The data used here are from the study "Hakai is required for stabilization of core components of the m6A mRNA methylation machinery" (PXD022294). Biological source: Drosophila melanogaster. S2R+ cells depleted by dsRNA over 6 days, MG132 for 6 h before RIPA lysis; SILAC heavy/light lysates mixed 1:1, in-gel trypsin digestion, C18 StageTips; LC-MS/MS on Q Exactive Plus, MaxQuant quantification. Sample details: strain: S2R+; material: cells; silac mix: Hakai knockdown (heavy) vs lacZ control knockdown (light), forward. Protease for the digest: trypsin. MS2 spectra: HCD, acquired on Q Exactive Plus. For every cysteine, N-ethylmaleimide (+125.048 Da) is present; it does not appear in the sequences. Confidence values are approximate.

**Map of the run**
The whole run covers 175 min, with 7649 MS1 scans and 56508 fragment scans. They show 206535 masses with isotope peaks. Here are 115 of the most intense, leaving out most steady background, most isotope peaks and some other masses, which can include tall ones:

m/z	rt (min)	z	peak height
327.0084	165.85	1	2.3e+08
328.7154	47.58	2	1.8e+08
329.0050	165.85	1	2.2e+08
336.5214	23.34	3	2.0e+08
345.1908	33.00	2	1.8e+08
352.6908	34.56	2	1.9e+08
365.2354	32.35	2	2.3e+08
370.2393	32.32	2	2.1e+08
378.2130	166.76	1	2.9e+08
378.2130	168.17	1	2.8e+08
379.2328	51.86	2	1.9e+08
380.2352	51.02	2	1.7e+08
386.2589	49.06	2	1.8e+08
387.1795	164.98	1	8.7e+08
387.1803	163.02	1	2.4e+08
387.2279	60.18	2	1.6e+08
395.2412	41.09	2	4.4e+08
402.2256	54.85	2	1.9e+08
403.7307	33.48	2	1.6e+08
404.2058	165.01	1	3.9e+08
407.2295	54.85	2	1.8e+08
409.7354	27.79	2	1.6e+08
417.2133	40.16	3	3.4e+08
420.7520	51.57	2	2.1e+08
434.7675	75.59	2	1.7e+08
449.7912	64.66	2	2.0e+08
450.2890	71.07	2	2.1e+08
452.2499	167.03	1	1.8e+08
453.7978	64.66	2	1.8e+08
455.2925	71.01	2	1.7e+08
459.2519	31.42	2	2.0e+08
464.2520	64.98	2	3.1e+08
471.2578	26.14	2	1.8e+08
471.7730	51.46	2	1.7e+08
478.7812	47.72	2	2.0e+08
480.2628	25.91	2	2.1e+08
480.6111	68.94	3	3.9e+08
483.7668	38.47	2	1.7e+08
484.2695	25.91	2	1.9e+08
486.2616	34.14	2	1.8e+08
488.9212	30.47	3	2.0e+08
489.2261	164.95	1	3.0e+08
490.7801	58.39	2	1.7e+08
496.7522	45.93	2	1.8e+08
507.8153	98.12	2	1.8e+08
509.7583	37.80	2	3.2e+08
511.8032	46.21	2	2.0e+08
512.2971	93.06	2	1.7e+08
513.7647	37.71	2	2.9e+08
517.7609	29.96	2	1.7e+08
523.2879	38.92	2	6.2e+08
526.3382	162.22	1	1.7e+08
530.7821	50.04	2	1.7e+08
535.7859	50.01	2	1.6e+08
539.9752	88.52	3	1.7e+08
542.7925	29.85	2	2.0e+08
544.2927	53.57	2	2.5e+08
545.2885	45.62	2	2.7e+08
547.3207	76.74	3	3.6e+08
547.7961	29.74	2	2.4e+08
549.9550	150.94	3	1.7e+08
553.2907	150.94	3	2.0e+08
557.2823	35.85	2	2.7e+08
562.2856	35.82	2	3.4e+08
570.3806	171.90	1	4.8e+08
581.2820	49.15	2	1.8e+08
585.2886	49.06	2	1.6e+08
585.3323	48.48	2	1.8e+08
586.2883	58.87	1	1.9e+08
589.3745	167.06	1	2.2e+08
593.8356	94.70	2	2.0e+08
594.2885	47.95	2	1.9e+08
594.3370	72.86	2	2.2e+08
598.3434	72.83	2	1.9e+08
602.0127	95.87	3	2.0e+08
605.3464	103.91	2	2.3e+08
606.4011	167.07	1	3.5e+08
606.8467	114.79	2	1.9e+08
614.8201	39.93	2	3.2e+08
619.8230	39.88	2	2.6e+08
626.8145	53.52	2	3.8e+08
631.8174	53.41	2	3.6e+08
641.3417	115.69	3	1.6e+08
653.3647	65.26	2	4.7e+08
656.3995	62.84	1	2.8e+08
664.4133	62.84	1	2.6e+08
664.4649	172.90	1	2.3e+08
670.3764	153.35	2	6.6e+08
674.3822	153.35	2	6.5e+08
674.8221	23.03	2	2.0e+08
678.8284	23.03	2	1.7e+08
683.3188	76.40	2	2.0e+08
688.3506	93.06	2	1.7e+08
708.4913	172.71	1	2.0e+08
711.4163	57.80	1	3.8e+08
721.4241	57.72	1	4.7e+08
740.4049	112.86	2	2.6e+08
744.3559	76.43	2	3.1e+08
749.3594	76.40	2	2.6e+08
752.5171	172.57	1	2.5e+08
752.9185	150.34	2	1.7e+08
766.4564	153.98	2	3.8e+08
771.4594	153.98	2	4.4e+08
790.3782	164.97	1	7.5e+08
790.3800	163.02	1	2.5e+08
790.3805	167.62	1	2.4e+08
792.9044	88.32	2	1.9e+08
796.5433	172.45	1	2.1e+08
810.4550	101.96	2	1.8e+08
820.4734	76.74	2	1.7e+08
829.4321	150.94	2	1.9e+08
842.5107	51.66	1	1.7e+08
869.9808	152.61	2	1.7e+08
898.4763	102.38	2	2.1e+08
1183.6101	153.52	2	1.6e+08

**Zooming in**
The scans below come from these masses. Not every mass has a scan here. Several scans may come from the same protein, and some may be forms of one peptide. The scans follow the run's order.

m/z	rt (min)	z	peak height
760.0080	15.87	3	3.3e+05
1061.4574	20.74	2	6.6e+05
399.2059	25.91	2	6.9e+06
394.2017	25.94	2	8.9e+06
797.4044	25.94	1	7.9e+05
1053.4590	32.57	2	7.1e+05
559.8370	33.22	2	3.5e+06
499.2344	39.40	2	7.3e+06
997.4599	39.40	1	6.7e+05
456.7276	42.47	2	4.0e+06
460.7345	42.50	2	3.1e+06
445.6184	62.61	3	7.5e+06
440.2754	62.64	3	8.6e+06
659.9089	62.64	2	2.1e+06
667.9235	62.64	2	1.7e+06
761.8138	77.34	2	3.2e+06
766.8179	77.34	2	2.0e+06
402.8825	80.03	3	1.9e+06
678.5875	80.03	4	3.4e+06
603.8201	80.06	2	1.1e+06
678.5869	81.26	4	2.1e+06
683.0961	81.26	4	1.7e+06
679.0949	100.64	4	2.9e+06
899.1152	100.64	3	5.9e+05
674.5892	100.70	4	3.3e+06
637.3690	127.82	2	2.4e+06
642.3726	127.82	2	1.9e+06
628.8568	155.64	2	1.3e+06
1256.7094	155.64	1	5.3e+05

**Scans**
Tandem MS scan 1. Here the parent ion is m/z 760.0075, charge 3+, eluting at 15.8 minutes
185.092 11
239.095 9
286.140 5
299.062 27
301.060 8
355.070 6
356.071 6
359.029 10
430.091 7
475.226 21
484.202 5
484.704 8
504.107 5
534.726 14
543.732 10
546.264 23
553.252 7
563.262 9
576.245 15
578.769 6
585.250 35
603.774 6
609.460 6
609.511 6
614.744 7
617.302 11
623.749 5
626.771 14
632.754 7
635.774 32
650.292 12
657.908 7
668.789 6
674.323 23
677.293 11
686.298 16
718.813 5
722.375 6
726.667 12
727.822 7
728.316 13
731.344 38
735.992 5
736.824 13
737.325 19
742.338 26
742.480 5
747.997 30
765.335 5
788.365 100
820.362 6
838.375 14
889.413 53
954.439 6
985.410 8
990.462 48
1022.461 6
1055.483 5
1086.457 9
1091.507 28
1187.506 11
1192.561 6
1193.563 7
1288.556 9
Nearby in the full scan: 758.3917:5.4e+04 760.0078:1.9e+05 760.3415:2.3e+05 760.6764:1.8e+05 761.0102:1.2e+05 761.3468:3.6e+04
Possible identities:
1. RM(+15.99)STASSTM(+15.99)TTTTTGGGAAGNER | 99%
Peak annotations:
788.365 → y9
889.413 → y10
990.462 → y11
731.344 → y8
585.250 → b11-H2O 2+
635.774 → b12-H2O 2+
1091.507 → y12
546.264 → y5
674.323 → y7
475.226 → y4
737.325 → b7
686.298 → b13-H2O 2+
838.375 → b8
534.726 → b10-H2O 2+
736.824 → b14-H2O 2+
650.292 → b6
617.302 → y6
1187.506 → b11
543.732 → b10 2+
1086.457 → b10
1288.556 → b12
563.262 → b5
985.410 → b9
1193.563 → y13 13C
1192.561 → y13
820.362 → b8-H2O
1022.461 → b10-CH4SO
484.202 → b9-H2O 2+
765.335 → b15-H2O 2+

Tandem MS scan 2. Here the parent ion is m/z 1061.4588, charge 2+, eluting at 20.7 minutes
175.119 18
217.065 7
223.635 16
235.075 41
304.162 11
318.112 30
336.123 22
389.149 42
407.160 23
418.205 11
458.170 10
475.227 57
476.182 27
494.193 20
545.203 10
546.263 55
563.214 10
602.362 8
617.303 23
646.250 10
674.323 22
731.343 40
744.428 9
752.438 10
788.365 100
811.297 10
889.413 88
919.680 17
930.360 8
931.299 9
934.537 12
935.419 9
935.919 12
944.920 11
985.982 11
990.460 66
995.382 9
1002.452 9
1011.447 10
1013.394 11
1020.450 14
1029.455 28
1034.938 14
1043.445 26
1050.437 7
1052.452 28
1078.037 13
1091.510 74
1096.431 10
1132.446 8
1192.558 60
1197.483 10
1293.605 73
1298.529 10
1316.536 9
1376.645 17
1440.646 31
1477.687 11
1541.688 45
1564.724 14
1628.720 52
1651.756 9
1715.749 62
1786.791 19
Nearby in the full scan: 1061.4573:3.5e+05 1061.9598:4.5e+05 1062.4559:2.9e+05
Relative to scan 1, this peptide measures about 156.10 Da lighter. Shared peaks include scan 1's y6, y7, y8, y9, y10, y11, y12 and y13. Moved by the same mass: scan 1's b5 to 407.160 (b4 here), b6 to 494.193 (b5 here), b10 to 930.360 (b9 here), b12 to 1132.446 (b11 here).
Possible identities:
1. M(+15.99)STASSTM(+15.99)TTTTTGGGAAGNER | 99%
Peak annotations:
788.365 → y9
889.413 → y10
1091.510 → y12
1293.605 → y14
990.460 → y11
1715.749 → y18
1192.558 → y13
475.227 → y4
546.263 → y5
1628.720 → y17
1541.688 → y16
389.149 → b4-H2O
235.075 → b2
731.343 → y8
1440.646 → y15
318.112 → b3-H2O
1052.452 → precursor-H2O 2+
1029.455 → precursor-CH4SO 2+
476.182 → b5-H2O
407.160 → b4
617.303 → y6
674.323 → y7
336.123 → b3
494.193 → b5
1786.791 → y19
175.119 → y1
1376.645 → y15-CH4SO
1564.724 → y17-CH4SO
935.919 → y20-H2O 2+ 13C
1013.394 → b10-H2O
1477.687 → y16-CH4SO
418.205 → y3
304.162 → y2
811.297 → b8-H2O
563.214 → b6-H2O
1651.756 → y18-CH4SO
1316.536 → b13-H2O
935.419 → y20-H2O 2+
930.360 → b9
1132.446 → b11
217.065 → b2-H2O

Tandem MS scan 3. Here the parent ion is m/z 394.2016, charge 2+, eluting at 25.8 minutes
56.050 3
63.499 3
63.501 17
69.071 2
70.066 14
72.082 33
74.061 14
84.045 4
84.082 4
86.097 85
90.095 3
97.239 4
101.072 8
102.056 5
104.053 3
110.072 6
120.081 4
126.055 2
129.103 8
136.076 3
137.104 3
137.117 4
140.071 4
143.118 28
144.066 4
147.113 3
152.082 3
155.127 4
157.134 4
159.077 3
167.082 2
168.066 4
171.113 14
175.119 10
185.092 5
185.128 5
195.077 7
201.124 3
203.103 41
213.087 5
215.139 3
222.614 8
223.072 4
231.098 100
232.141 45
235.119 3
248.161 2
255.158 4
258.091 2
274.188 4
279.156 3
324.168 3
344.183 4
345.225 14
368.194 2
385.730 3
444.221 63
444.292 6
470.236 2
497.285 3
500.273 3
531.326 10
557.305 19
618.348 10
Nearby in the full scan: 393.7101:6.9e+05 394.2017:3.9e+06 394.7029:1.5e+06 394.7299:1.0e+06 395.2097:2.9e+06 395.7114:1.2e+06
Possible identities:
1. TEIPDGR | 75%
Peak annotations:
231.098 → b2
86.097 → Imm-L/I
444.221 → y4
232.141 → y2
203.103 → a2
557.305 → y5
70.066 → Imm-P
74.061 → a1
175.119 → y1
222.614 → y4 2+
213.087 → b2-H2O
102.056 → Imm-E
84.045 → Imm-E-H2O
344.183 → b3
279.156 → y5 2+

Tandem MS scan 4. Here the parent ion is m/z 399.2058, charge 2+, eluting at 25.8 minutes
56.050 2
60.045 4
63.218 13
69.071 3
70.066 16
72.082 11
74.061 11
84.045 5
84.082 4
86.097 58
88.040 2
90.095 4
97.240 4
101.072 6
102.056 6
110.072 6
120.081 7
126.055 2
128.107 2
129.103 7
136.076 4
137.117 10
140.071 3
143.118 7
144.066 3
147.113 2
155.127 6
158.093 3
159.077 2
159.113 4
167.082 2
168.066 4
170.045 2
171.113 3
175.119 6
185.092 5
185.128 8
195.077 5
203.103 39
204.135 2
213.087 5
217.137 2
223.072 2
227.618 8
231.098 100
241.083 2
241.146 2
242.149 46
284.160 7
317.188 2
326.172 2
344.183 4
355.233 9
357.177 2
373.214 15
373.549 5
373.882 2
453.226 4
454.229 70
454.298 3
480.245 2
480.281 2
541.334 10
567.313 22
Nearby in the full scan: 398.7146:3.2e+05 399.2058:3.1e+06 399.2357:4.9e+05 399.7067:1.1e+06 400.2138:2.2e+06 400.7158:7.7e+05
Possible identities:
1. TEIPDGR(+10.01) | 98%
Peak annotations:
231.098 → b2
454.229 → y4
86.097 → Imm-L/I
242.149 → y2
203.103 → a2
567.313 → y5
70.066 → Imm-P
74.061 → a1
185.128 → y1
227.618 → y4 2+
284.160 → y5 2+
102.056 → Imm-E
84.045 → Imm-E-H2O
213.087 → b2-H2O
344.183 → b3
357.177 → y3
88.040 → Imm-D
326.172 → b3-H2O

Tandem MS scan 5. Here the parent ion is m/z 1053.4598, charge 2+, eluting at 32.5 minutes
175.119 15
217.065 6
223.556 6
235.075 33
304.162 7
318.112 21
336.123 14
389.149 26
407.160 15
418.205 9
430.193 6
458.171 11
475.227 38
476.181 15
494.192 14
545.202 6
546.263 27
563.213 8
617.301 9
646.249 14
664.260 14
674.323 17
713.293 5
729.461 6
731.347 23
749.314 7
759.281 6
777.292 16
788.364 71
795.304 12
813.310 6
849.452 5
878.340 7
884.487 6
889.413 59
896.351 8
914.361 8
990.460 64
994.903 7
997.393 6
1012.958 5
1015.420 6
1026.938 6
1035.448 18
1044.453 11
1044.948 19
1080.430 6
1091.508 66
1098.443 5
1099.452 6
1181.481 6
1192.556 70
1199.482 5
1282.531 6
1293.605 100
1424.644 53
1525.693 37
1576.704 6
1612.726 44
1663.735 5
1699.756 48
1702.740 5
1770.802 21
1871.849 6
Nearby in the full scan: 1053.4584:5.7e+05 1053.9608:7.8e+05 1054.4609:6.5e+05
Against scan 2, this peptide measures about 16.00 Da lighter. Shared peaks include that scan's y7, y8, y9, y10, y11, y12, y13 and y14. Shifted by that mass: scan 2's b9 to 914.361, y15 to 1424.644, y16 to 1525.693, y17 to 1612.726, y18 to 1699.756.
Possible identities:
1. M(+15.99)STASSTMTTTTTGGGAAGNER | 99%
Peak annotations:
1293.605 → y14
788.364 → y9
1192.556 → y13
1091.508 → y12
990.460 → y11
889.413 → y10
1424.644 → y15
1699.756 → y18
1612.726 → y17
475.227 → y4
1525.693 → y16
235.075 → b2
546.263 → y5
389.149 → b4-H2O
731.347 → y8
318.112 → b3-H2O
1770.802 → y19
1044.948 → precursor-NH3 2+
674.323 → y7
407.160 → b4
476.181 → b5-H2O
175.119 → y1
494.192 → b5
336.123 → b3
664.260 → b7-H2O
795.304 → b8-H2O
1044.453 → precursor-H2O 2+
418.205 → y3
617.301 → y6
563.213 → b6-H2O
896.351 → b9-H2O
914.361 → b9
749.314 → b8-CH4SO
304.162 → y2
1871.849 → y20
813.310 → b8
217.065 → b2-H2O
1099.452 → b11-H2O 13C
430.193 → b5-CH4SO
997.393 → b10-H2O
1098.443 → b11-H2O
1199.482 → b12-H2O

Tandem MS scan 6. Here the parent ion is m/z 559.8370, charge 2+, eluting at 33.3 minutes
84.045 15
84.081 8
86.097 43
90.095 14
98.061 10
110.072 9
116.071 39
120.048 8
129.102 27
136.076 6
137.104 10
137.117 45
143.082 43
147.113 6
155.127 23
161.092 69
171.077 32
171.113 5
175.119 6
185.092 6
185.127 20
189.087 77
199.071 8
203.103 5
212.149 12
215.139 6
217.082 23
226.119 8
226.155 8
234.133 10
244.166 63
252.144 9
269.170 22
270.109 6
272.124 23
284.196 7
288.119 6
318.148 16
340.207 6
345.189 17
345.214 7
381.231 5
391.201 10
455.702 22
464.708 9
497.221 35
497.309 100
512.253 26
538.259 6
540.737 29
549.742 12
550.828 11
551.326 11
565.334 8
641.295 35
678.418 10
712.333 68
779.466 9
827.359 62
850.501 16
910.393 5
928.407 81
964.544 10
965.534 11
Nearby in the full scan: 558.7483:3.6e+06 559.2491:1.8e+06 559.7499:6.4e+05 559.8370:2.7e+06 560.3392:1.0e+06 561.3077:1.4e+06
Possible identities:
1. R(+10.01)EIGVLTANK(+8.01) | 65%
Peak annotations:
137.117 → y1-H2O
86.097 → Imm-L/I
155.127 → y1
269.170 → y2
850.501 → b8
84.045 → Imm-E-H2O
551.326 → precursor-NH3 2+
550.828 → precursor-H2O 2+
964.544 → b9
678.418 → b6
252.144 → y2-NH3
779.466 → b7
565.334 → b5
340.207 → y3
381.231 → b7-H2O 2+

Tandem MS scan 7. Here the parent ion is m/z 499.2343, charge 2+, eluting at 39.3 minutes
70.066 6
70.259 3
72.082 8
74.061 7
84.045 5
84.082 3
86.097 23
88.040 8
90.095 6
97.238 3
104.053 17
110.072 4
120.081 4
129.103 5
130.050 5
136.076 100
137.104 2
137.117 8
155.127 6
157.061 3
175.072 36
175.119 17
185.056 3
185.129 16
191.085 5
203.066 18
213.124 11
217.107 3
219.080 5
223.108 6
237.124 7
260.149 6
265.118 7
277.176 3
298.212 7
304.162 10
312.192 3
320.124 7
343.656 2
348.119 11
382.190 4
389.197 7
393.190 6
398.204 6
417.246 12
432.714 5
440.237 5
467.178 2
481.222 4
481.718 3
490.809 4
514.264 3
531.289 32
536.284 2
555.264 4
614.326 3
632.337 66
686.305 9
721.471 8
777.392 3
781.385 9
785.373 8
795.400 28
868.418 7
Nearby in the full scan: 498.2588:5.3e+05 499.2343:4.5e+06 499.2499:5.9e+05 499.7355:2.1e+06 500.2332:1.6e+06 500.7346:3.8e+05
Possible identities:
1. DSYTNLER | 99%
Peak annotations:
136.076 → Imm-Y
632.337 → y5
175.072 → a2
531.289 → y4
795.400 → y6
86.097 → Imm-L/I
203.066 → b2
175.119 → y1
417.246 → y3
348.119 → b3-H2O
304.162 → y2
88.040 → a1
74.061 → Imm-T
265.118 → internal YT
389.197 → y6-H2O 2+
237.124 → internal YT-CO
398.204 → y6 2+
432.714 → y7-H2O 2+
84.045 → Imm-E-H2O
185.056 → b2-H2O
614.326 → y5-H2O
777.392 → y6-H2O
514.264 → y4-NH3
467.178 → b4

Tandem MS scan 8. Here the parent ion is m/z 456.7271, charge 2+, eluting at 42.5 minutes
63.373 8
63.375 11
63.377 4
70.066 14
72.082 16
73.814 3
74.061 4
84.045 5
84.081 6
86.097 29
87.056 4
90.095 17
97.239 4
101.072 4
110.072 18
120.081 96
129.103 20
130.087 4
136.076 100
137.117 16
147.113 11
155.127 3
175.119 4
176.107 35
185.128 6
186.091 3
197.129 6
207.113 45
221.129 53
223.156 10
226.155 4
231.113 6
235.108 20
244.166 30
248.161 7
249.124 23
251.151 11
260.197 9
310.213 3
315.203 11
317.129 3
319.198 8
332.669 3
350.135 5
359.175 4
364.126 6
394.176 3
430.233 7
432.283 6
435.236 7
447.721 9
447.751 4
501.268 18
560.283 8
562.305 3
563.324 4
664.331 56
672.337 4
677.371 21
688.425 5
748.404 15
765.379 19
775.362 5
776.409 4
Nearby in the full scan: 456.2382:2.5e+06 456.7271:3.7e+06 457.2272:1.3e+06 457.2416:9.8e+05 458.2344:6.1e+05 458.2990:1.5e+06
Possible identities:
1. FTYADAPK | 99%
Peak annotations:
136.076 → Imm-Y
120.081 → Imm-F
664.331 → y6
221.129 → a2
207.113 → internal YA-CO
244.166 → y2
249.124 → b2
235.108 → internal YA
129.103 → y1-H2O
765.379 → y7
501.268 → y5
70.066 → Imm-P
147.113 → y1
315.203 → y3
447.721 → precursor-H2O 2+
430.233 → y4
231.113 → b2-H2O
84.081 → Imm-K-NH3
350.135 → internal YAD
130.087 → y1-NH3
74.061 → Imm-T
226.155 → y2-H2O
332.669 → y6 2+
394.176 → b3-H2O

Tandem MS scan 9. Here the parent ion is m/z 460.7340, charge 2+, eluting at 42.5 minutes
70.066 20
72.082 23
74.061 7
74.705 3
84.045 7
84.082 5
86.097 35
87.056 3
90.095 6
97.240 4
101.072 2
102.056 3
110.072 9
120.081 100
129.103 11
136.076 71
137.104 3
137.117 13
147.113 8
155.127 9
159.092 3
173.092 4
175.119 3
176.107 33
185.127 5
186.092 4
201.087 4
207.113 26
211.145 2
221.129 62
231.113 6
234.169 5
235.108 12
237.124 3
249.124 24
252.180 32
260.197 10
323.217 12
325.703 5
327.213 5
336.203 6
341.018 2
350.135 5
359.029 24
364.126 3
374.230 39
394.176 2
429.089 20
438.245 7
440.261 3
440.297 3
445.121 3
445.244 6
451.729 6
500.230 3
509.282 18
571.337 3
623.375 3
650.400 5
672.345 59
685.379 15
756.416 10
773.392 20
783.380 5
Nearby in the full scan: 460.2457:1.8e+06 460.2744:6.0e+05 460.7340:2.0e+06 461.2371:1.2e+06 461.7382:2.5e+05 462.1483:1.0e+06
Against scan 8, the neutral mass is about 8.01 Da heavier. Recurring here: scan 8's b2. Moved by the same mass: scan 8's y1 to 155.127, y2 to 252.180, y3 to 323.217, y4 to 438.245, y5 to 509.282.
Possible identities:
1. FTYADAPK(+8.01) | 99%
Peak annotations:
120.081 → Imm-F
136.076 → Imm-Y
221.129 → a2
672.345 → y6
252.180 → y2
207.113 → internal YA-CO
249.124 → b2
773.392 → y7
70.066 → Imm-P
509.282 → y5
137.117 → y1-H2O
323.217 → y3
235.108 → internal YA
155.127 → y1
438.245 → y4
74.061 → Imm-T
231.113 → b2-H2O
451.729 → precursor-H2O 2+
234.169 → y2-H2O
350.135 → internal YAD
394.176 → b3-H2O

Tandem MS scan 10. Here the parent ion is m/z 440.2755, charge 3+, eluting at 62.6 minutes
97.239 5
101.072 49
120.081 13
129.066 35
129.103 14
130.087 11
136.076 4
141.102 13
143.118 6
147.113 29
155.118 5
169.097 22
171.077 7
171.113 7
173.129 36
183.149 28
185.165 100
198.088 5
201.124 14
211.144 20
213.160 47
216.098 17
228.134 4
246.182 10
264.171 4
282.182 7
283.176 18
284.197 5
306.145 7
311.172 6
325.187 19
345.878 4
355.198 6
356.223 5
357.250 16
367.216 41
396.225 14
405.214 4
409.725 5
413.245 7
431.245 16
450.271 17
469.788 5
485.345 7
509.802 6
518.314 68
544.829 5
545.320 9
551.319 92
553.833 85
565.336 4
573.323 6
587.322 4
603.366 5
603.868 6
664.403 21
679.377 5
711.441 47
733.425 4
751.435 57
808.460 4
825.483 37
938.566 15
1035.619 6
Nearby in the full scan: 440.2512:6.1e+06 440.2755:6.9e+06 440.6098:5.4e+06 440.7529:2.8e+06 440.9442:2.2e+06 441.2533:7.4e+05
Possible identities:
1. IVAPINPEKPIK | 99%
Peak annotations:
185.165 → a2
553.833 → y10 2+
518.314 → y9 2+
213.160 → b2
711.441 → y6
825.483 → y7
147.113 → y1
183.149 → internal PI-CO
169.097 → internal AP
211.144 → internal PI
325.187 → internal PIN
357.250 → y3
938.566 → y8
396.225 → internal APIN
129.103 → y1-H2O
141.102 → internal AP-CO
130.087 → y1-NH3
545.320 → y10-NH3 2+
485.345 → y4
282.182 → internal API
413.245 → y7 2+
171.113 → internal VA
143.118 → internal VA-CO
603.868 → y11 2+ 13C
355.198 → internal PEK
509.802 → y9-NH3 2+
1035.619 → y9
603.366 → y11 2+
544.829 → y10-H2O 2+
469.788 → y8 2+
356.223 → y6 2+
284.197 → b3
679.377 → internal PINPEK
345.878 → y9 3+
808.460 → y7-NH3
565.336 → internal PEKPI
228.134 → internal IN

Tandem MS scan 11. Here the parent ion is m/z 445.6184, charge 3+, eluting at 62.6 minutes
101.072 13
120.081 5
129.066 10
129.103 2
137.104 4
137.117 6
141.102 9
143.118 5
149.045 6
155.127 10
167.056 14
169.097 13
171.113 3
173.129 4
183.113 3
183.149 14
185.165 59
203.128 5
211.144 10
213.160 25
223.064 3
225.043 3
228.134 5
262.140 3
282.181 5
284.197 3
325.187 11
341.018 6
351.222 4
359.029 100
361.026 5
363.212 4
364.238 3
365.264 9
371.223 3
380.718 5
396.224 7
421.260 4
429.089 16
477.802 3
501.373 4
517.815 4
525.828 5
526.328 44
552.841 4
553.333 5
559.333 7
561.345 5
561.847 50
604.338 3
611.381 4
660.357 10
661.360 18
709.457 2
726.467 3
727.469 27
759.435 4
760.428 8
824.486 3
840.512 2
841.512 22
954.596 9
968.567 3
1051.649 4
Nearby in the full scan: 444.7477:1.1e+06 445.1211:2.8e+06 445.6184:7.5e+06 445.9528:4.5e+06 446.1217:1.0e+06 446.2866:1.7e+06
Compared with scan 10, the neutral mass is about 16.03 Da heavier. The peaks in common include that scan's b2 and b3. Shifted by that mass, divided by the ion's charge: scan 10's y4 to 501.373, y6 to 727.469, y6 2+ to 364.238, y7 to 841.512, y7 2+ to 421.260.
Possible identities:
1. IVAPINPEK(+8.01)PIK(+8.01) | 99%
Peak annotations:
185.165 → a2
561.847 → y10 2+
526.328 → y9 2+
727.469 → y6
213.160 → b2
841.512 → y7
183.149 → internal PI-CO
169.097 → internal AP
325.187 → internal PIN
211.144 → internal PI
155.127 → y1
954.596 → y8
365.264 → y3
141.102 → internal AP-CO
396.224 → internal APIN
137.117 → y1-H2O
553.333 → y10-NH3 2+
143.118 → internal VA-CO
282.181 → internal API
228.134 → internal IN
611.381 → y11 2+
351.222 → y9 3+
501.373 → y4
1051.649 → y9
517.815 → y9-NH3 2+
363.212 → internal PEK(+8.01)
421.260 → y7 2+
552.841 → y10-H2O 2+
284.197 → b3
171.113 → internal VA
364.238 → y6 2+
824.486 → y7-NH3
477.802 → y8 2+
709.457 → y6-H2O

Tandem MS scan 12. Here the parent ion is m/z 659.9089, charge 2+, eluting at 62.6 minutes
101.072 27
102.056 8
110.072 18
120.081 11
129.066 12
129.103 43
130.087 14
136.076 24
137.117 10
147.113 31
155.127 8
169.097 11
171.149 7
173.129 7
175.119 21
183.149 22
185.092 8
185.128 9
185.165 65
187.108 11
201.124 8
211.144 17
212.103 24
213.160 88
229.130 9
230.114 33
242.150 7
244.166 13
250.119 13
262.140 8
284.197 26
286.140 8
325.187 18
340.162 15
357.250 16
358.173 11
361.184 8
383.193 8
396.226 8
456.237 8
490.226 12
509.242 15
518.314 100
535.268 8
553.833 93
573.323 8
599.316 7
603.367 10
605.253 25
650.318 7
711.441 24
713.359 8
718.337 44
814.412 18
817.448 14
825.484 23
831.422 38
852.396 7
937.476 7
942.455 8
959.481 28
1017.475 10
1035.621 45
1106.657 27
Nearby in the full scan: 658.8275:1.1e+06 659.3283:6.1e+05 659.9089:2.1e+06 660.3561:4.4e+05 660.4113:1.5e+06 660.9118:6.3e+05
The same neutral mass as scan 10, at another charge and at about the same time. Shared peaks include that scan's y1, y3, y6, y7, y9, y9 2+, y10 2+ and y11 2+.
Possible identities:
1. IVAPINPEKPIK | 99%
Peak annotations:
518.314 → y9 2+
553.833 → y10 2+
213.160 → b2
185.165 → a2
1035.621 → y9
129.103 → y1-H2O
147.113 → y1
1106.657 → y10
284.197 → b3
212.103 → internal NP
711.441 → y6
825.484 → y7
183.149 → internal PI-CO
325.187 → internal PIN
211.144 → internal PI
357.250 → y3
130.087 → y1-NH3
817.448 → b8-NH3
169.097 → internal AP
603.367 → y11 2+
396.226 → internal APIN
102.056 → Imm-E
Probable co-eluting peptide: GATQQILDEADR [z=2] - b2 129.066, y1 175.119, b3 230.114, b4 358.173, y3 361.184, y4 490.226, b6 599.316, y5 605.253, y6 718.337, y7 831.422, y8 959.481

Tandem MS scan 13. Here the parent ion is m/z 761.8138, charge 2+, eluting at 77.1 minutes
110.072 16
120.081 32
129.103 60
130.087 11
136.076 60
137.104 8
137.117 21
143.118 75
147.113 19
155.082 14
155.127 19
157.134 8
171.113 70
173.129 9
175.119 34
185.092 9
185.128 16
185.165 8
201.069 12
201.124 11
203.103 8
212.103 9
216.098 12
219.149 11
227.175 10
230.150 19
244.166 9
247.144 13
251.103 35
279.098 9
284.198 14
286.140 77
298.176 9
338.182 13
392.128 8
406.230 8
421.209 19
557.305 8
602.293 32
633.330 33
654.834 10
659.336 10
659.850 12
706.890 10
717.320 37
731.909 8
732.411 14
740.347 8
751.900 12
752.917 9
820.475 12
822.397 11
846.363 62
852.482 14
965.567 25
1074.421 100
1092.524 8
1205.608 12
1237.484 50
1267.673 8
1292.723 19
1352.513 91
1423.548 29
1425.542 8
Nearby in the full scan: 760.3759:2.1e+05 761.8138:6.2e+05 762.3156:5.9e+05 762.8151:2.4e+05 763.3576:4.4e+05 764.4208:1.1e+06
Possible identities:
1. VADYCEDTYYR | 99%
Peak annotations:
1074.421 → y7
1352.513 → y9
286.140 → b3
143.118 → a2
171.113 → b2
846.363 → y6
136.076 → Imm-Y
1237.484 → y8
717.320 → y5
251.103 → internal DY-CO
175.119 → y1
602.293 → y4
1423.548 → y10
338.182 → y2
279.098 → internal DY
392.128 → internal YC
Probable co-eluting peptide: TKNNVLALYVTSAK [z=2] - y1 147.113, b2 230.150, y4 406.230, b5 557.305, y8 852.482, y9 965.567, y12 1292.723

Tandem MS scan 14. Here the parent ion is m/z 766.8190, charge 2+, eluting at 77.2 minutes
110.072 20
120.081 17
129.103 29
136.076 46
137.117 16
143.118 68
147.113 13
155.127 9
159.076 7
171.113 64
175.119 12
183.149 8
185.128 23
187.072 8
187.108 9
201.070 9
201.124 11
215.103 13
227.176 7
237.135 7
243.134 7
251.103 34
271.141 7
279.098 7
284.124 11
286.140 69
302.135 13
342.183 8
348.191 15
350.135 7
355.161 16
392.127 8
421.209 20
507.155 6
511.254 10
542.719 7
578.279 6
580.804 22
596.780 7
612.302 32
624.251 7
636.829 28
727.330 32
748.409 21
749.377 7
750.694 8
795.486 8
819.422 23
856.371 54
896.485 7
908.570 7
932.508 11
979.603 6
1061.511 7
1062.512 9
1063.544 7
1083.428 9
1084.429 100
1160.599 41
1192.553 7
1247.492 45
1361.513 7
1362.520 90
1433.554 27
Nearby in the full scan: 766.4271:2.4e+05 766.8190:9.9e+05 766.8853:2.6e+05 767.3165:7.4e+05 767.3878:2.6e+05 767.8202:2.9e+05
Relative to scan 13, the neutral mass is about 10.01 Da heavier. Shared peaks include scan 13's b2 and b3. Moved by the same mass: scan 13's y1 to 185.128, y2 to 348.191, y4 to 612.302, y5 to 727.330, y6 to 856.371.
Possible identities:
1. VADYCEDTYYR(+10.01) | 99%
Peak annotations:
1084.429 → y7
1362.520 → y9
286.140 → b3
143.118 → a2
171.113 → b2
856.371 → y6
136.076 → Imm-Y
1247.492 → y8
251.103 → internal DY-CO
727.330 → y5
612.302 → y4
1433.554 → y10
185.128 → y1
355.161 → y5-H2O 2+
348.191 → y2
511.254 → y3
392.127 → internal YC
187.072 → internal AD
624.251 → y8 2+
350.135 → internal ADY
542.719 → y7 2+
159.076 → internal AD-CO
279.098 → internal DY
507.155 → internal DYC

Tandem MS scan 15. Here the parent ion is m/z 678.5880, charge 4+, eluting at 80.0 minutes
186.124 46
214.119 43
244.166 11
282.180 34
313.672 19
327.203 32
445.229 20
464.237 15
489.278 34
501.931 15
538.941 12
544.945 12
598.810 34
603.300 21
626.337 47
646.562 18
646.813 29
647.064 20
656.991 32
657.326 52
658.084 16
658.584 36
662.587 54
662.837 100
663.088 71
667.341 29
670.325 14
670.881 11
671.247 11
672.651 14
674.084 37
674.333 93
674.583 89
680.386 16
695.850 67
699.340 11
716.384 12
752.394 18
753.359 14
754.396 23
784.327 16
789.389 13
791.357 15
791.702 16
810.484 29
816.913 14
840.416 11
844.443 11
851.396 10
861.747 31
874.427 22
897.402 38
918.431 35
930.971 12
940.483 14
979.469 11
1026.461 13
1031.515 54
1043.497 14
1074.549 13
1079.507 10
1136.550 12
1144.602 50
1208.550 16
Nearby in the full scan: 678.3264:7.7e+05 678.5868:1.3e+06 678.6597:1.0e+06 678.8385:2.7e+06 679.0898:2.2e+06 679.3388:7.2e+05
Possible identities:
1. KPIDYSM(+15.99)LDEIGHGINSAQHSQVR | 99%
Peak annotations:
662.837 → precursor-CH4SO 4+ 13C
674.333 → precursor-NH3 4+
674.583 → precursor-NH3 4+ 13C
663.088 → precursor-CH4SO 4+ 13C2
695.850 → y13 2+
662.587 → precursor-CH4SO 4+
626.337 → y5
674.084 → precursor-H2O 4+
489.278 → y4
598.810 → y11 2+
861.747 → y23 3+
667.341 → y12 2+
646.813 → y23 4+ 13C
754.396 → y6
874.427 → y16 2+
445.229 → y12 3+
647.064 → y23 4+ 13C2
313.672 → y5 2+
646.562 → y23 4+
752.394 → y14 2+
1208.550 → b10
791.702 → y21 3+
501.931 → y14 3+
464.237 → y13 3+
1043.497 → b19 2+
816.913 → y15 2+
753.359 → y20 3+
544.945 → y15 3+
930.971 → y17 2+
979.469 → b18 2+
851.396 → b7
1079.507 → b9
Probable co-eluting peptide: HGEEM(+15.99)AILEYQLHQYR [z=3] - y4 603.300, b6 671.247, y5 716.384, b7 784.327, y6 844.443, b9 1026.461, y8 1136.550

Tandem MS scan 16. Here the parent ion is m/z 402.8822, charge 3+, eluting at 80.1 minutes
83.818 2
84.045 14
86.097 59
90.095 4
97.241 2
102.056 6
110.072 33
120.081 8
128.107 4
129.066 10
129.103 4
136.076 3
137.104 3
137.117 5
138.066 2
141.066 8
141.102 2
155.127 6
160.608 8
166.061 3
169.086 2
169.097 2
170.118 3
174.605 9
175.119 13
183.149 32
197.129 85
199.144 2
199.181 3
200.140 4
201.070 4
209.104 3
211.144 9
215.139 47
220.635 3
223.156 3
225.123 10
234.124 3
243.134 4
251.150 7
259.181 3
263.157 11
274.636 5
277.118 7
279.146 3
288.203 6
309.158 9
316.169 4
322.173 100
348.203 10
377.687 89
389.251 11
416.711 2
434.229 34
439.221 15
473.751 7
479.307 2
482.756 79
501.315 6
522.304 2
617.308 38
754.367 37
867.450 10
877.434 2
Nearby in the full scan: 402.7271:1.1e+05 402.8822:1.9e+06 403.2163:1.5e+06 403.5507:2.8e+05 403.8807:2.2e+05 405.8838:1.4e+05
Possible identities:
1. ELPLHCTIR | 99%
Peak annotations:
322.173 → b3-H2O
377.687 → y5 2+
482.756 → y7 2+
86.097 → Imm-L/I
215.139 → a2
617.308 → y4
754.367 → y5
434.229 → y6 2+
110.072 → Imm-H
183.149 → internal LP-CO
84.045 → Imm-E-H2O
175.119 → y1
389.251 → y3
348.203 → internal PLH
867.450 → y6
225.123 → b2-H2O
309.158 → y4 2+
211.144 → internal LP
251.150 → internal LH
473.751 → y7-H2O 2+
288.203 → y2
102.056 → a1
243.134 → b2
223.156 → internal LH-CO

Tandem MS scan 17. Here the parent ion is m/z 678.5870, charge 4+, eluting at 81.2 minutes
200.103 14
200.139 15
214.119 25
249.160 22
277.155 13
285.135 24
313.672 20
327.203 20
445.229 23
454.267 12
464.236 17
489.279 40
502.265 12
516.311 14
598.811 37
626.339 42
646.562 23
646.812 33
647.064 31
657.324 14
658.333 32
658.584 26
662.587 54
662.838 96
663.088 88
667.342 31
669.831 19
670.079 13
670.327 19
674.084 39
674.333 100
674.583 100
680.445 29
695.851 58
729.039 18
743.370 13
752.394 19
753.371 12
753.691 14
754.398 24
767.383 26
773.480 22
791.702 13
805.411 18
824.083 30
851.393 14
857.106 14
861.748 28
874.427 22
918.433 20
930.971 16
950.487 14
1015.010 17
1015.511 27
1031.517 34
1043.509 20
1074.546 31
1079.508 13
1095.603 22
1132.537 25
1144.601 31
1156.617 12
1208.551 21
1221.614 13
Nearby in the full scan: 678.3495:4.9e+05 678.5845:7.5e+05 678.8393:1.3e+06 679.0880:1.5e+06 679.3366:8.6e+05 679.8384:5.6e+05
Same precursor as scan 15. Recurring here: scan 15's y13 2+, y13 3+, y14 2+, y16 2+, y17 2+, y21 3+, y23 3+ and y23 4+.
Possible identities:
1. KPIDYSM(+15.99)LDEIGHGINSAQHSQVR | 99%
Peak annotations:
674.333 → precursor-NH3 4+
674.583 → precursor-NH3 4+ 13C
662.838 → precursor-CH4SO 4+ 13C
663.088 → precursor-CH4SO 4+ 13C2
695.851 → y13 2+
662.587 → precursor-CH4SO 4+
626.339 → y5
489.279 → y4
674.084 → precursor-H2O 4+
598.811 → y11 2+
646.812 → y23 4+ 13C
658.333 → y12-H2O 2+
667.342 → y12 2+
647.064 → y23 4+ 13C2
861.748 → y23 3+
1015.511 → b9-CH4SO
754.398 → y6
646.562 → y23 4+
445.229 → y12 3+
874.427 → y16 2+
1208.551 → b10
313.672 → y5 2+
1043.509 → b19 2+
752.394 → y14 2+
464.236 → y13 3+
930.971 → y17 2+
851.393 → b7
1079.508 → b9
791.702 → y21 3+
454.267 → b4

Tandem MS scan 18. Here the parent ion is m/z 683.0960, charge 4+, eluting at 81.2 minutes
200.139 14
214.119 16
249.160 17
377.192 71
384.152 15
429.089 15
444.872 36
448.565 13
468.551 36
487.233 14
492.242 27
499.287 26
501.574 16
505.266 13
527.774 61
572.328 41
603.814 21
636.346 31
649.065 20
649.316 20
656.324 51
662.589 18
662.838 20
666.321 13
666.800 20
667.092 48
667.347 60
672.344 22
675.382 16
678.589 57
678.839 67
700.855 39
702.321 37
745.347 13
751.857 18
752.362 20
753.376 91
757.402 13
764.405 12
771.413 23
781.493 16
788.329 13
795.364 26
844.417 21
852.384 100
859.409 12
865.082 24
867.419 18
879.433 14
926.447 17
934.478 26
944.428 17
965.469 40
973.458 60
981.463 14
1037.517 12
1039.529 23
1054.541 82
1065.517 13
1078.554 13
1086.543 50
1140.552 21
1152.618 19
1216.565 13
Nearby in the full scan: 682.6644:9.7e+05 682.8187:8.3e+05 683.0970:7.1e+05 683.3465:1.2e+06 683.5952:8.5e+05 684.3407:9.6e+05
Possible identities:
1. K(+8.01)PIDYSM(+15.99)LDEIGHGINSAQHSQVR(+10.01) | 90%
Peak annotations:
678.839 → precursor-NH3 4+
667.347 → precursor-CH4SO 4+ 13C
678.589 → precursor-H2O 4+
656.324 → b11-H2O 2+
667.092 → precursor-CH4SO 4+
700.855 → y13 2+
636.346 → y5
499.287 → y4
865.082 → y23 3+
672.344 → y12 2+
603.814 → y11 2+
649.316 → y23 4+ 13C
649.065 → y23 4+
879.433 → y16 2+
757.402 → y14 2+
448.565 → y12 3+
1216.565 → b10
505.266 → y14 3+
764.405 → y6
859.409 → b7

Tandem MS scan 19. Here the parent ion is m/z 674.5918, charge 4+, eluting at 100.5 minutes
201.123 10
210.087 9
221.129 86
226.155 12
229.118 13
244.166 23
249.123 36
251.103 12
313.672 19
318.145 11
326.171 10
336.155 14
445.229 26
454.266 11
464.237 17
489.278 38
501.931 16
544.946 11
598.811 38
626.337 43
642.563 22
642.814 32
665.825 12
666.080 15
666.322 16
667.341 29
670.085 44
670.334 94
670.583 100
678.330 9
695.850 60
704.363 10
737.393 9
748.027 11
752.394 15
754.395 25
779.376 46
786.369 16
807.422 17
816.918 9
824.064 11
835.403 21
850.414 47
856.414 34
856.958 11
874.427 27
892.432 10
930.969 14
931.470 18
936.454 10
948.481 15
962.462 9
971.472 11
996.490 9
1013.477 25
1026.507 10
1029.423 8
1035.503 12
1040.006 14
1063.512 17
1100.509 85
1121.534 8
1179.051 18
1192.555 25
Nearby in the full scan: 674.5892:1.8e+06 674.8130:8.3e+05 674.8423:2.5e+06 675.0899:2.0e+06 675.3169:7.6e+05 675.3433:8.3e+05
Against scan 17, this peptide measures about 15.98 Da lighter. The peaks in common include that scan's y11 2+, y12 2+, y12 3+, y13 2+, y13 3+, y14 2+, y16 2+ and y17 2+. Shifted by that mass, divided by the ion's charge: that scan's b7 to 835.403, b9 to 1063.512, b10 to 1192.555, b19 2+ to 1035.503, y21 3+ to 786.369.
Possible identities:
1. KPIDYSMLDEIGHGINSAQHSQVR | 99%
Peak annotations:
670.583 → precursor-NH3 4+ 13C
670.334 → precursor-NH3 4+
695.850 → y13 2+
670.085 → precursor-H2O 4+
626.337 → y5
598.811 → y11 2+
489.278 → y4
856.414 → y23 3+
642.814 → y23 4+ 13C
667.341 → y12 2+
874.427 → y16 2+
445.229 → y12 3+
1192.555 → b10
754.395 → y6
642.563 → y23 4+
835.403 → b7
313.672 → y5 2+
1179.051 → y21 2+
931.470 → y17 2+ 13C
464.237 → y13 3+
807.422 → y7-H2O
1063.512 → b9
501.931 → y14 3+
786.369 → y21 3+
948.481 → b8
752.394 → y14 2+
930.969 → y17 2+
1040.006 → y19 2+
229.118 → internal ID
1035.503 → b19 2+
226.155 → b2
251.103 → internal YS
544.946 → y15 3+
824.064 → y22 3+
748.027 → y20 3+
454.266 → b4
971.472 → b18 2+
704.363 → b6
326.171 → internal PID
1026.507 → y9
892.432 → b16 2+
201.123 → internal ID-CO
816.918 → y15 2+
996.490 → y18 2+
962.462 → b18-H2O 2+
1121.534 → y20 2+
Probable co-eluting peptide: TFSYAGFEMAPK [z=2] - y2 244.166, b2 249.123, b3 336.155, y7 779.376, y8 850.414, y9 1013.477, y10 1100.509

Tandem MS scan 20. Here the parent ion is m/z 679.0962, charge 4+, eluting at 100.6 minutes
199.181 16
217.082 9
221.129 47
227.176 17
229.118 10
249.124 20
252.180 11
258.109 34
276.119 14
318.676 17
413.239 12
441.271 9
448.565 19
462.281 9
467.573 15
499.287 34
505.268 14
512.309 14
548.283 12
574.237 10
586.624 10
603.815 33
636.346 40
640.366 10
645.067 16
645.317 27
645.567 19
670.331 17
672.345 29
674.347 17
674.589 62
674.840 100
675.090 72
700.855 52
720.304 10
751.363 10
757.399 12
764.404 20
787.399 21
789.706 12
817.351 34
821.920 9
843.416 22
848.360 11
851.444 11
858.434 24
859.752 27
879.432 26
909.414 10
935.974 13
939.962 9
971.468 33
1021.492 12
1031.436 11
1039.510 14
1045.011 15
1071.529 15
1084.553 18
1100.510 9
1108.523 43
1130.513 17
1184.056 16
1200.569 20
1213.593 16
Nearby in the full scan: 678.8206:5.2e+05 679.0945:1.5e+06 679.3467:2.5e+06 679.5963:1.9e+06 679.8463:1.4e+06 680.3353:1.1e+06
Against scan 18, this peptide measures about 16.00 Da lighter. Recurring here: that scan's y6, y11 2+, y12 2+, y12 3+, y13 2+, y14 2+, y14 3+ and y16 2+. Shifted by that mass, divided by the ion's charge: that scan's b7 to 843.416, b10 to 1200.569, y23 3+ to 859.752, y23 4+ to 645.067.
Possible identities:
1. K(+8.01)PIDYSMLDEIGHGINSAQHSQVR(+10.01) | 99%
Peak annotations:
674.840 → precursor-NH3 4+
675.090 → precursor-NH3 4+ 13C
674.589 → precursor-H2O 4+
700.855 → y13 2+
636.346 → y5
499.287 → y4
603.815 → y11 2+
672.345 → y12 2+
645.317 → y23 4+ 13C
859.752 → y23 3+
879.432 → y16 2+
843.416 → b7
764.404 → y6
1200.569 → b10
448.565 → y12 3+
645.567 → y23 4+ 13C2
318.676 → y5 2+
645.067 → y23 4+
1184.056 → y21 2+
1045.011 → y19 2+
467.573 → y13 3+
1071.529 → b9
1039.510 → b19 2+
505.268 → y14 3+
935.974 → y17 2+
548.283 → y15 3+
789.706 → y21 3+
757.399 → y14 2+
751.363 → y20 3+
586.624 → y16 3+
229.118 → internal ID
462.281 → b4
821.920 → y15 2+
939.962 → b17 2+

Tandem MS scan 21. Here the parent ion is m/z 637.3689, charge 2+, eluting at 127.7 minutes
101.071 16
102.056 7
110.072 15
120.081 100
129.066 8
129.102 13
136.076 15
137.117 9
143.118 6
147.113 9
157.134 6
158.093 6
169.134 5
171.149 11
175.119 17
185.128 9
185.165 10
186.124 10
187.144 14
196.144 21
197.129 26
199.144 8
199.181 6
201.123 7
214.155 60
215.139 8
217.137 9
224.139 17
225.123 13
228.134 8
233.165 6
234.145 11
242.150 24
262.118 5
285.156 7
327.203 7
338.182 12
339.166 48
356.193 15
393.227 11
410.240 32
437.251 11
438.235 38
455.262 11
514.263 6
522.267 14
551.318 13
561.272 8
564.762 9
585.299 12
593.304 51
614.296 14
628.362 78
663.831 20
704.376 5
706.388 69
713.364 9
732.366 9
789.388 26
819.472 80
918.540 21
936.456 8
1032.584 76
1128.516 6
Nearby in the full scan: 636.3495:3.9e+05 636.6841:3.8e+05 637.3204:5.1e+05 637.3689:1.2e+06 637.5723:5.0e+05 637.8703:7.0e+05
Possible identities:
1. QINVLLAEAFR | 99%
Peak annotations:
120.081 → Imm-F
819.472 → y7
628.362 → precursor-H2O 2+
1032.584 → y9
706.388 → y6
214.155 → a2
593.304 → y5
339.166 → b3-NH3
438.235 → b4-NH3
410.240 → y7 2+
242.150 → b2
918.540 → y8
224.139 → b2-H2O
175.119 → y1
101.071 → a1
356.193 → b3
522.267 → y4
225.123 → b2-NH3
551.318 → b5-NH3
338.182 → b3-H2O
393.227 → y3
437.251 → b4-H2O
455.262 → b4
185.128 → internal LA
228.134 → internal IN
327.203 → internal INV
102.056 → Imm-E
157.134 → internal LA-CO
158.093 → y1-NH3
Probable co-eluting peptide: DRLEAFGFNAVVVDGHDVEELSK [z=4] - y1 147.113, y2 234.145, b4 514.263, b5 585.299, b6 732.366, b7 789.388, b8 936.456, y10 1128.516

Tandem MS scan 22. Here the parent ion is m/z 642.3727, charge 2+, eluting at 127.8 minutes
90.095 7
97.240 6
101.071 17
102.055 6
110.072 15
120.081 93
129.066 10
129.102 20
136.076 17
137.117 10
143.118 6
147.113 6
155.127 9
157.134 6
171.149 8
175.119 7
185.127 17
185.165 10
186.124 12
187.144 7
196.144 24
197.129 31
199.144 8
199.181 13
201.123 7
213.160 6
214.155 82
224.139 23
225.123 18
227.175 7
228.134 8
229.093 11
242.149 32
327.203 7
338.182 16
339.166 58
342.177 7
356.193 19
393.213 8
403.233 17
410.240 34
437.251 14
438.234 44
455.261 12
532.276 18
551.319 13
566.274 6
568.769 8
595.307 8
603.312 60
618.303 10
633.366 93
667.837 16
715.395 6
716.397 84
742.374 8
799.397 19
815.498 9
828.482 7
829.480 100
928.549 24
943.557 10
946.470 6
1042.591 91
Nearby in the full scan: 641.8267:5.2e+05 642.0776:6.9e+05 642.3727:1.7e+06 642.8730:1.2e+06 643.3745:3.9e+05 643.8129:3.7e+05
Against scan 21, the neutral mass is about 10.01 Da heavier. The peaks in common include that scan's b2, b3 and b4. Moved by the same mass: scan 21's y1 to 185.127, y3 to 403.233, y4 to 532.276, y5 to 603.312, y6 to 716.397.
Possible identities:
1. QINVLLAEAFR(+10.01) | 99%
Peak annotations:
829.480 → y7
633.366 → precursor-H2O 2+
120.081 → Imm-F
1042.591 → y9
716.397 → y6
214.155 → a2
603.312 → y5
339.166 → b3-NH3
438.234 → b4-NH3
242.149 → b2
928.549 → y8
224.139 → b2-H2O
356.193 → b3
225.123 → b2-NH3
532.276 → y4
403.233 → y3
185.127 → y1
101.071 → a1
338.182 → b3-H2O
437.251 → b4-H2O
199.181 → internal LL-CO
551.319 → b5-NH3
455.261 → b4
185.165 → internal VL-CO
228.134 → internal IN
327.203 → internal INV
227.175 → internal LL
102.055 → Imm-E
213.160 → internal VL

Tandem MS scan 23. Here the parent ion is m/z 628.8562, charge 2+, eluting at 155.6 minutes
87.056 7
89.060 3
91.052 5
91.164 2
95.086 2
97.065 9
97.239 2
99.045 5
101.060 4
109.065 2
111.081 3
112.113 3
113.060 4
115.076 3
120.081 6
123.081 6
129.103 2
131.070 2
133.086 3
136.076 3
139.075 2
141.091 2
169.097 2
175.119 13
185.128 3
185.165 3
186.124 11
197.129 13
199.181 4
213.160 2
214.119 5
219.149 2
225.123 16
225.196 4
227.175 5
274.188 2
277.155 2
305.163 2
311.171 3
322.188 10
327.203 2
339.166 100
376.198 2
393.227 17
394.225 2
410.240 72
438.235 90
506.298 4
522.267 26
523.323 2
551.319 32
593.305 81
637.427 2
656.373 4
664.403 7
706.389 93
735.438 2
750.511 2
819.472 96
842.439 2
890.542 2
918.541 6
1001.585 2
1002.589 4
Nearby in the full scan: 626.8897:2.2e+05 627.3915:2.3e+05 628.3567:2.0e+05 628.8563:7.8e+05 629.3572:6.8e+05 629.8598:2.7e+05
Against scan 21, the neutral mass is about 17.03 Da lighter. Shared peaks include scan 21's y1, y3, y4, y5, y6, y7, y7 2+ and y8. Moved by the same mass: scan 21's b2 to 225.123, b3 to 339.166, b4 to 438.235.
Possible identities:
1. (-17.03)-QINVLLAEAFR | 99%
Peak annotations:
339.166 → b3
819.472 → y7
706.389 → y6
438.235 → b4
593.305 → y5
410.240 → y7 2+
551.319 → b5
522.267 → y4
393.227 → y3
225.123 → b2
175.119 → y1
197.129 → a2
186.124 → internal NV-CO
322.188 → y2
87.056 → Imm-N
664.403 → b6
120.081 → Imm-F
918.541 → y8
227.175 → internal LL
214.119 → internal NV
199.181 → internal LL-CO
311.171 → a3
185.165 → internal VL-CO
185.128 → internal LA
327.203 → internal INV
213.160 → internal VL
735.438 → b7
523.323 → a5
376.198 → y3-NH3
305.163 → y2-NH3

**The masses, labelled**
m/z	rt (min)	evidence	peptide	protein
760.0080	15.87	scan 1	RM(+15.99)STASSTM(+15.99)TTTTTGGGAAGNER	Abi
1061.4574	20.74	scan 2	M(+15.99)STASSTM(+15.99)TTTTTGGGAAGNER	Abi
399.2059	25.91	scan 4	TEIPDGR(+10.01)	Abi
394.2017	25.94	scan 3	TEIPDGR (uncertain)	Abi, if the peptide is right
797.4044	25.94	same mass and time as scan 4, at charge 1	TEIPDGR(+10.01)	Abi
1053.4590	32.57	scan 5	M(+15.99)STASSTMTTTTTGGGAAGNER	Abi
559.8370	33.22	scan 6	R(+10.01)EIGVLTANK(+8.01) (uncertain)	Abi, if the peptide is right
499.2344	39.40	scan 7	DSYTNLER	Abi
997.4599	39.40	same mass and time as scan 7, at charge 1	DSYTNLER	Abi
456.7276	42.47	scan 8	FTYADAPK	Tbc1d22
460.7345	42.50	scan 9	FTYADAPK(+8.01)	Tbc1d22
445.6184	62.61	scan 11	IVAPINPEK(+8.01)PIK(+8.01)	Abi
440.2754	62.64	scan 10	IVAPINPEKPIK	Abi
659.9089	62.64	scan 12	IVAPINPEKPIK	Abi
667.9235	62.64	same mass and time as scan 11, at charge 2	IVAPINPEK(+8.01)PIK(+8.01)	Abi
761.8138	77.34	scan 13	VADYCEDTYYR	Abi
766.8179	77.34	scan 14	VADYCEDTYYR(+10.01)	Abi
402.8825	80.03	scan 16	ELPLHCTIR	Tbc1d22
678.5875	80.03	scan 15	KPIDYSM(+15.99)LDEIGHGINSAQHSQVR	Abi
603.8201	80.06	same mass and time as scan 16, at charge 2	ELPLHCTIR	Tbc1d22
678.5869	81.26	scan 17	KPIDYSM(+15.99)LDEIGHGINSAQHSQVR	Abi
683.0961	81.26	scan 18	K(+8.01)PIDYSM(+15.99)LDEIGHGINSAQHSQVR(+10.01)	Abi
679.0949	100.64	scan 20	K(+8.01)PIDYSMLDEIGHGINSAQHSQVR(+10.01)	Abi
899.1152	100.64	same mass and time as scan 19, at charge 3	KPIDYSMLDEIGHGINSAQHSQVR	Abi
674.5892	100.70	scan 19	KPIDYSMLDEIGHGINSAQHSQVR	Abi
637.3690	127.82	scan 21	QINVLLAEAFR	Tbc1d22
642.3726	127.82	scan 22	QINVLLAEAFR(+10.01)	Tbc1d22
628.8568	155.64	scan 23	(-17.03)-QINVLLAEAFR	Tbc1d22
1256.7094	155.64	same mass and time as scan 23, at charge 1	(-17.03)-QINVLLAEAFR	Tbc1d22

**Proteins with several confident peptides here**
- Scans 1, 2, 4, 5, 7, 10, 11, 12, 13, 14, 15, 17, 18, 19 and 20: 7 peptides of Abelson interacting protein, isoform D (Abi, A0A0B4K774). These scans cover residues 22-28, 33-51, 136-147, 151-174 and 259-281 of its 477 residues. Scans 3 and 6 may belong here too.
- Scans 8, 9, 16, 21, 22 and 23: 3 peptides of LD44506p (Tbc1d22, Q95RC5). These scans cover residues 456-464, 520-530 and 533-540 of its 546 residues.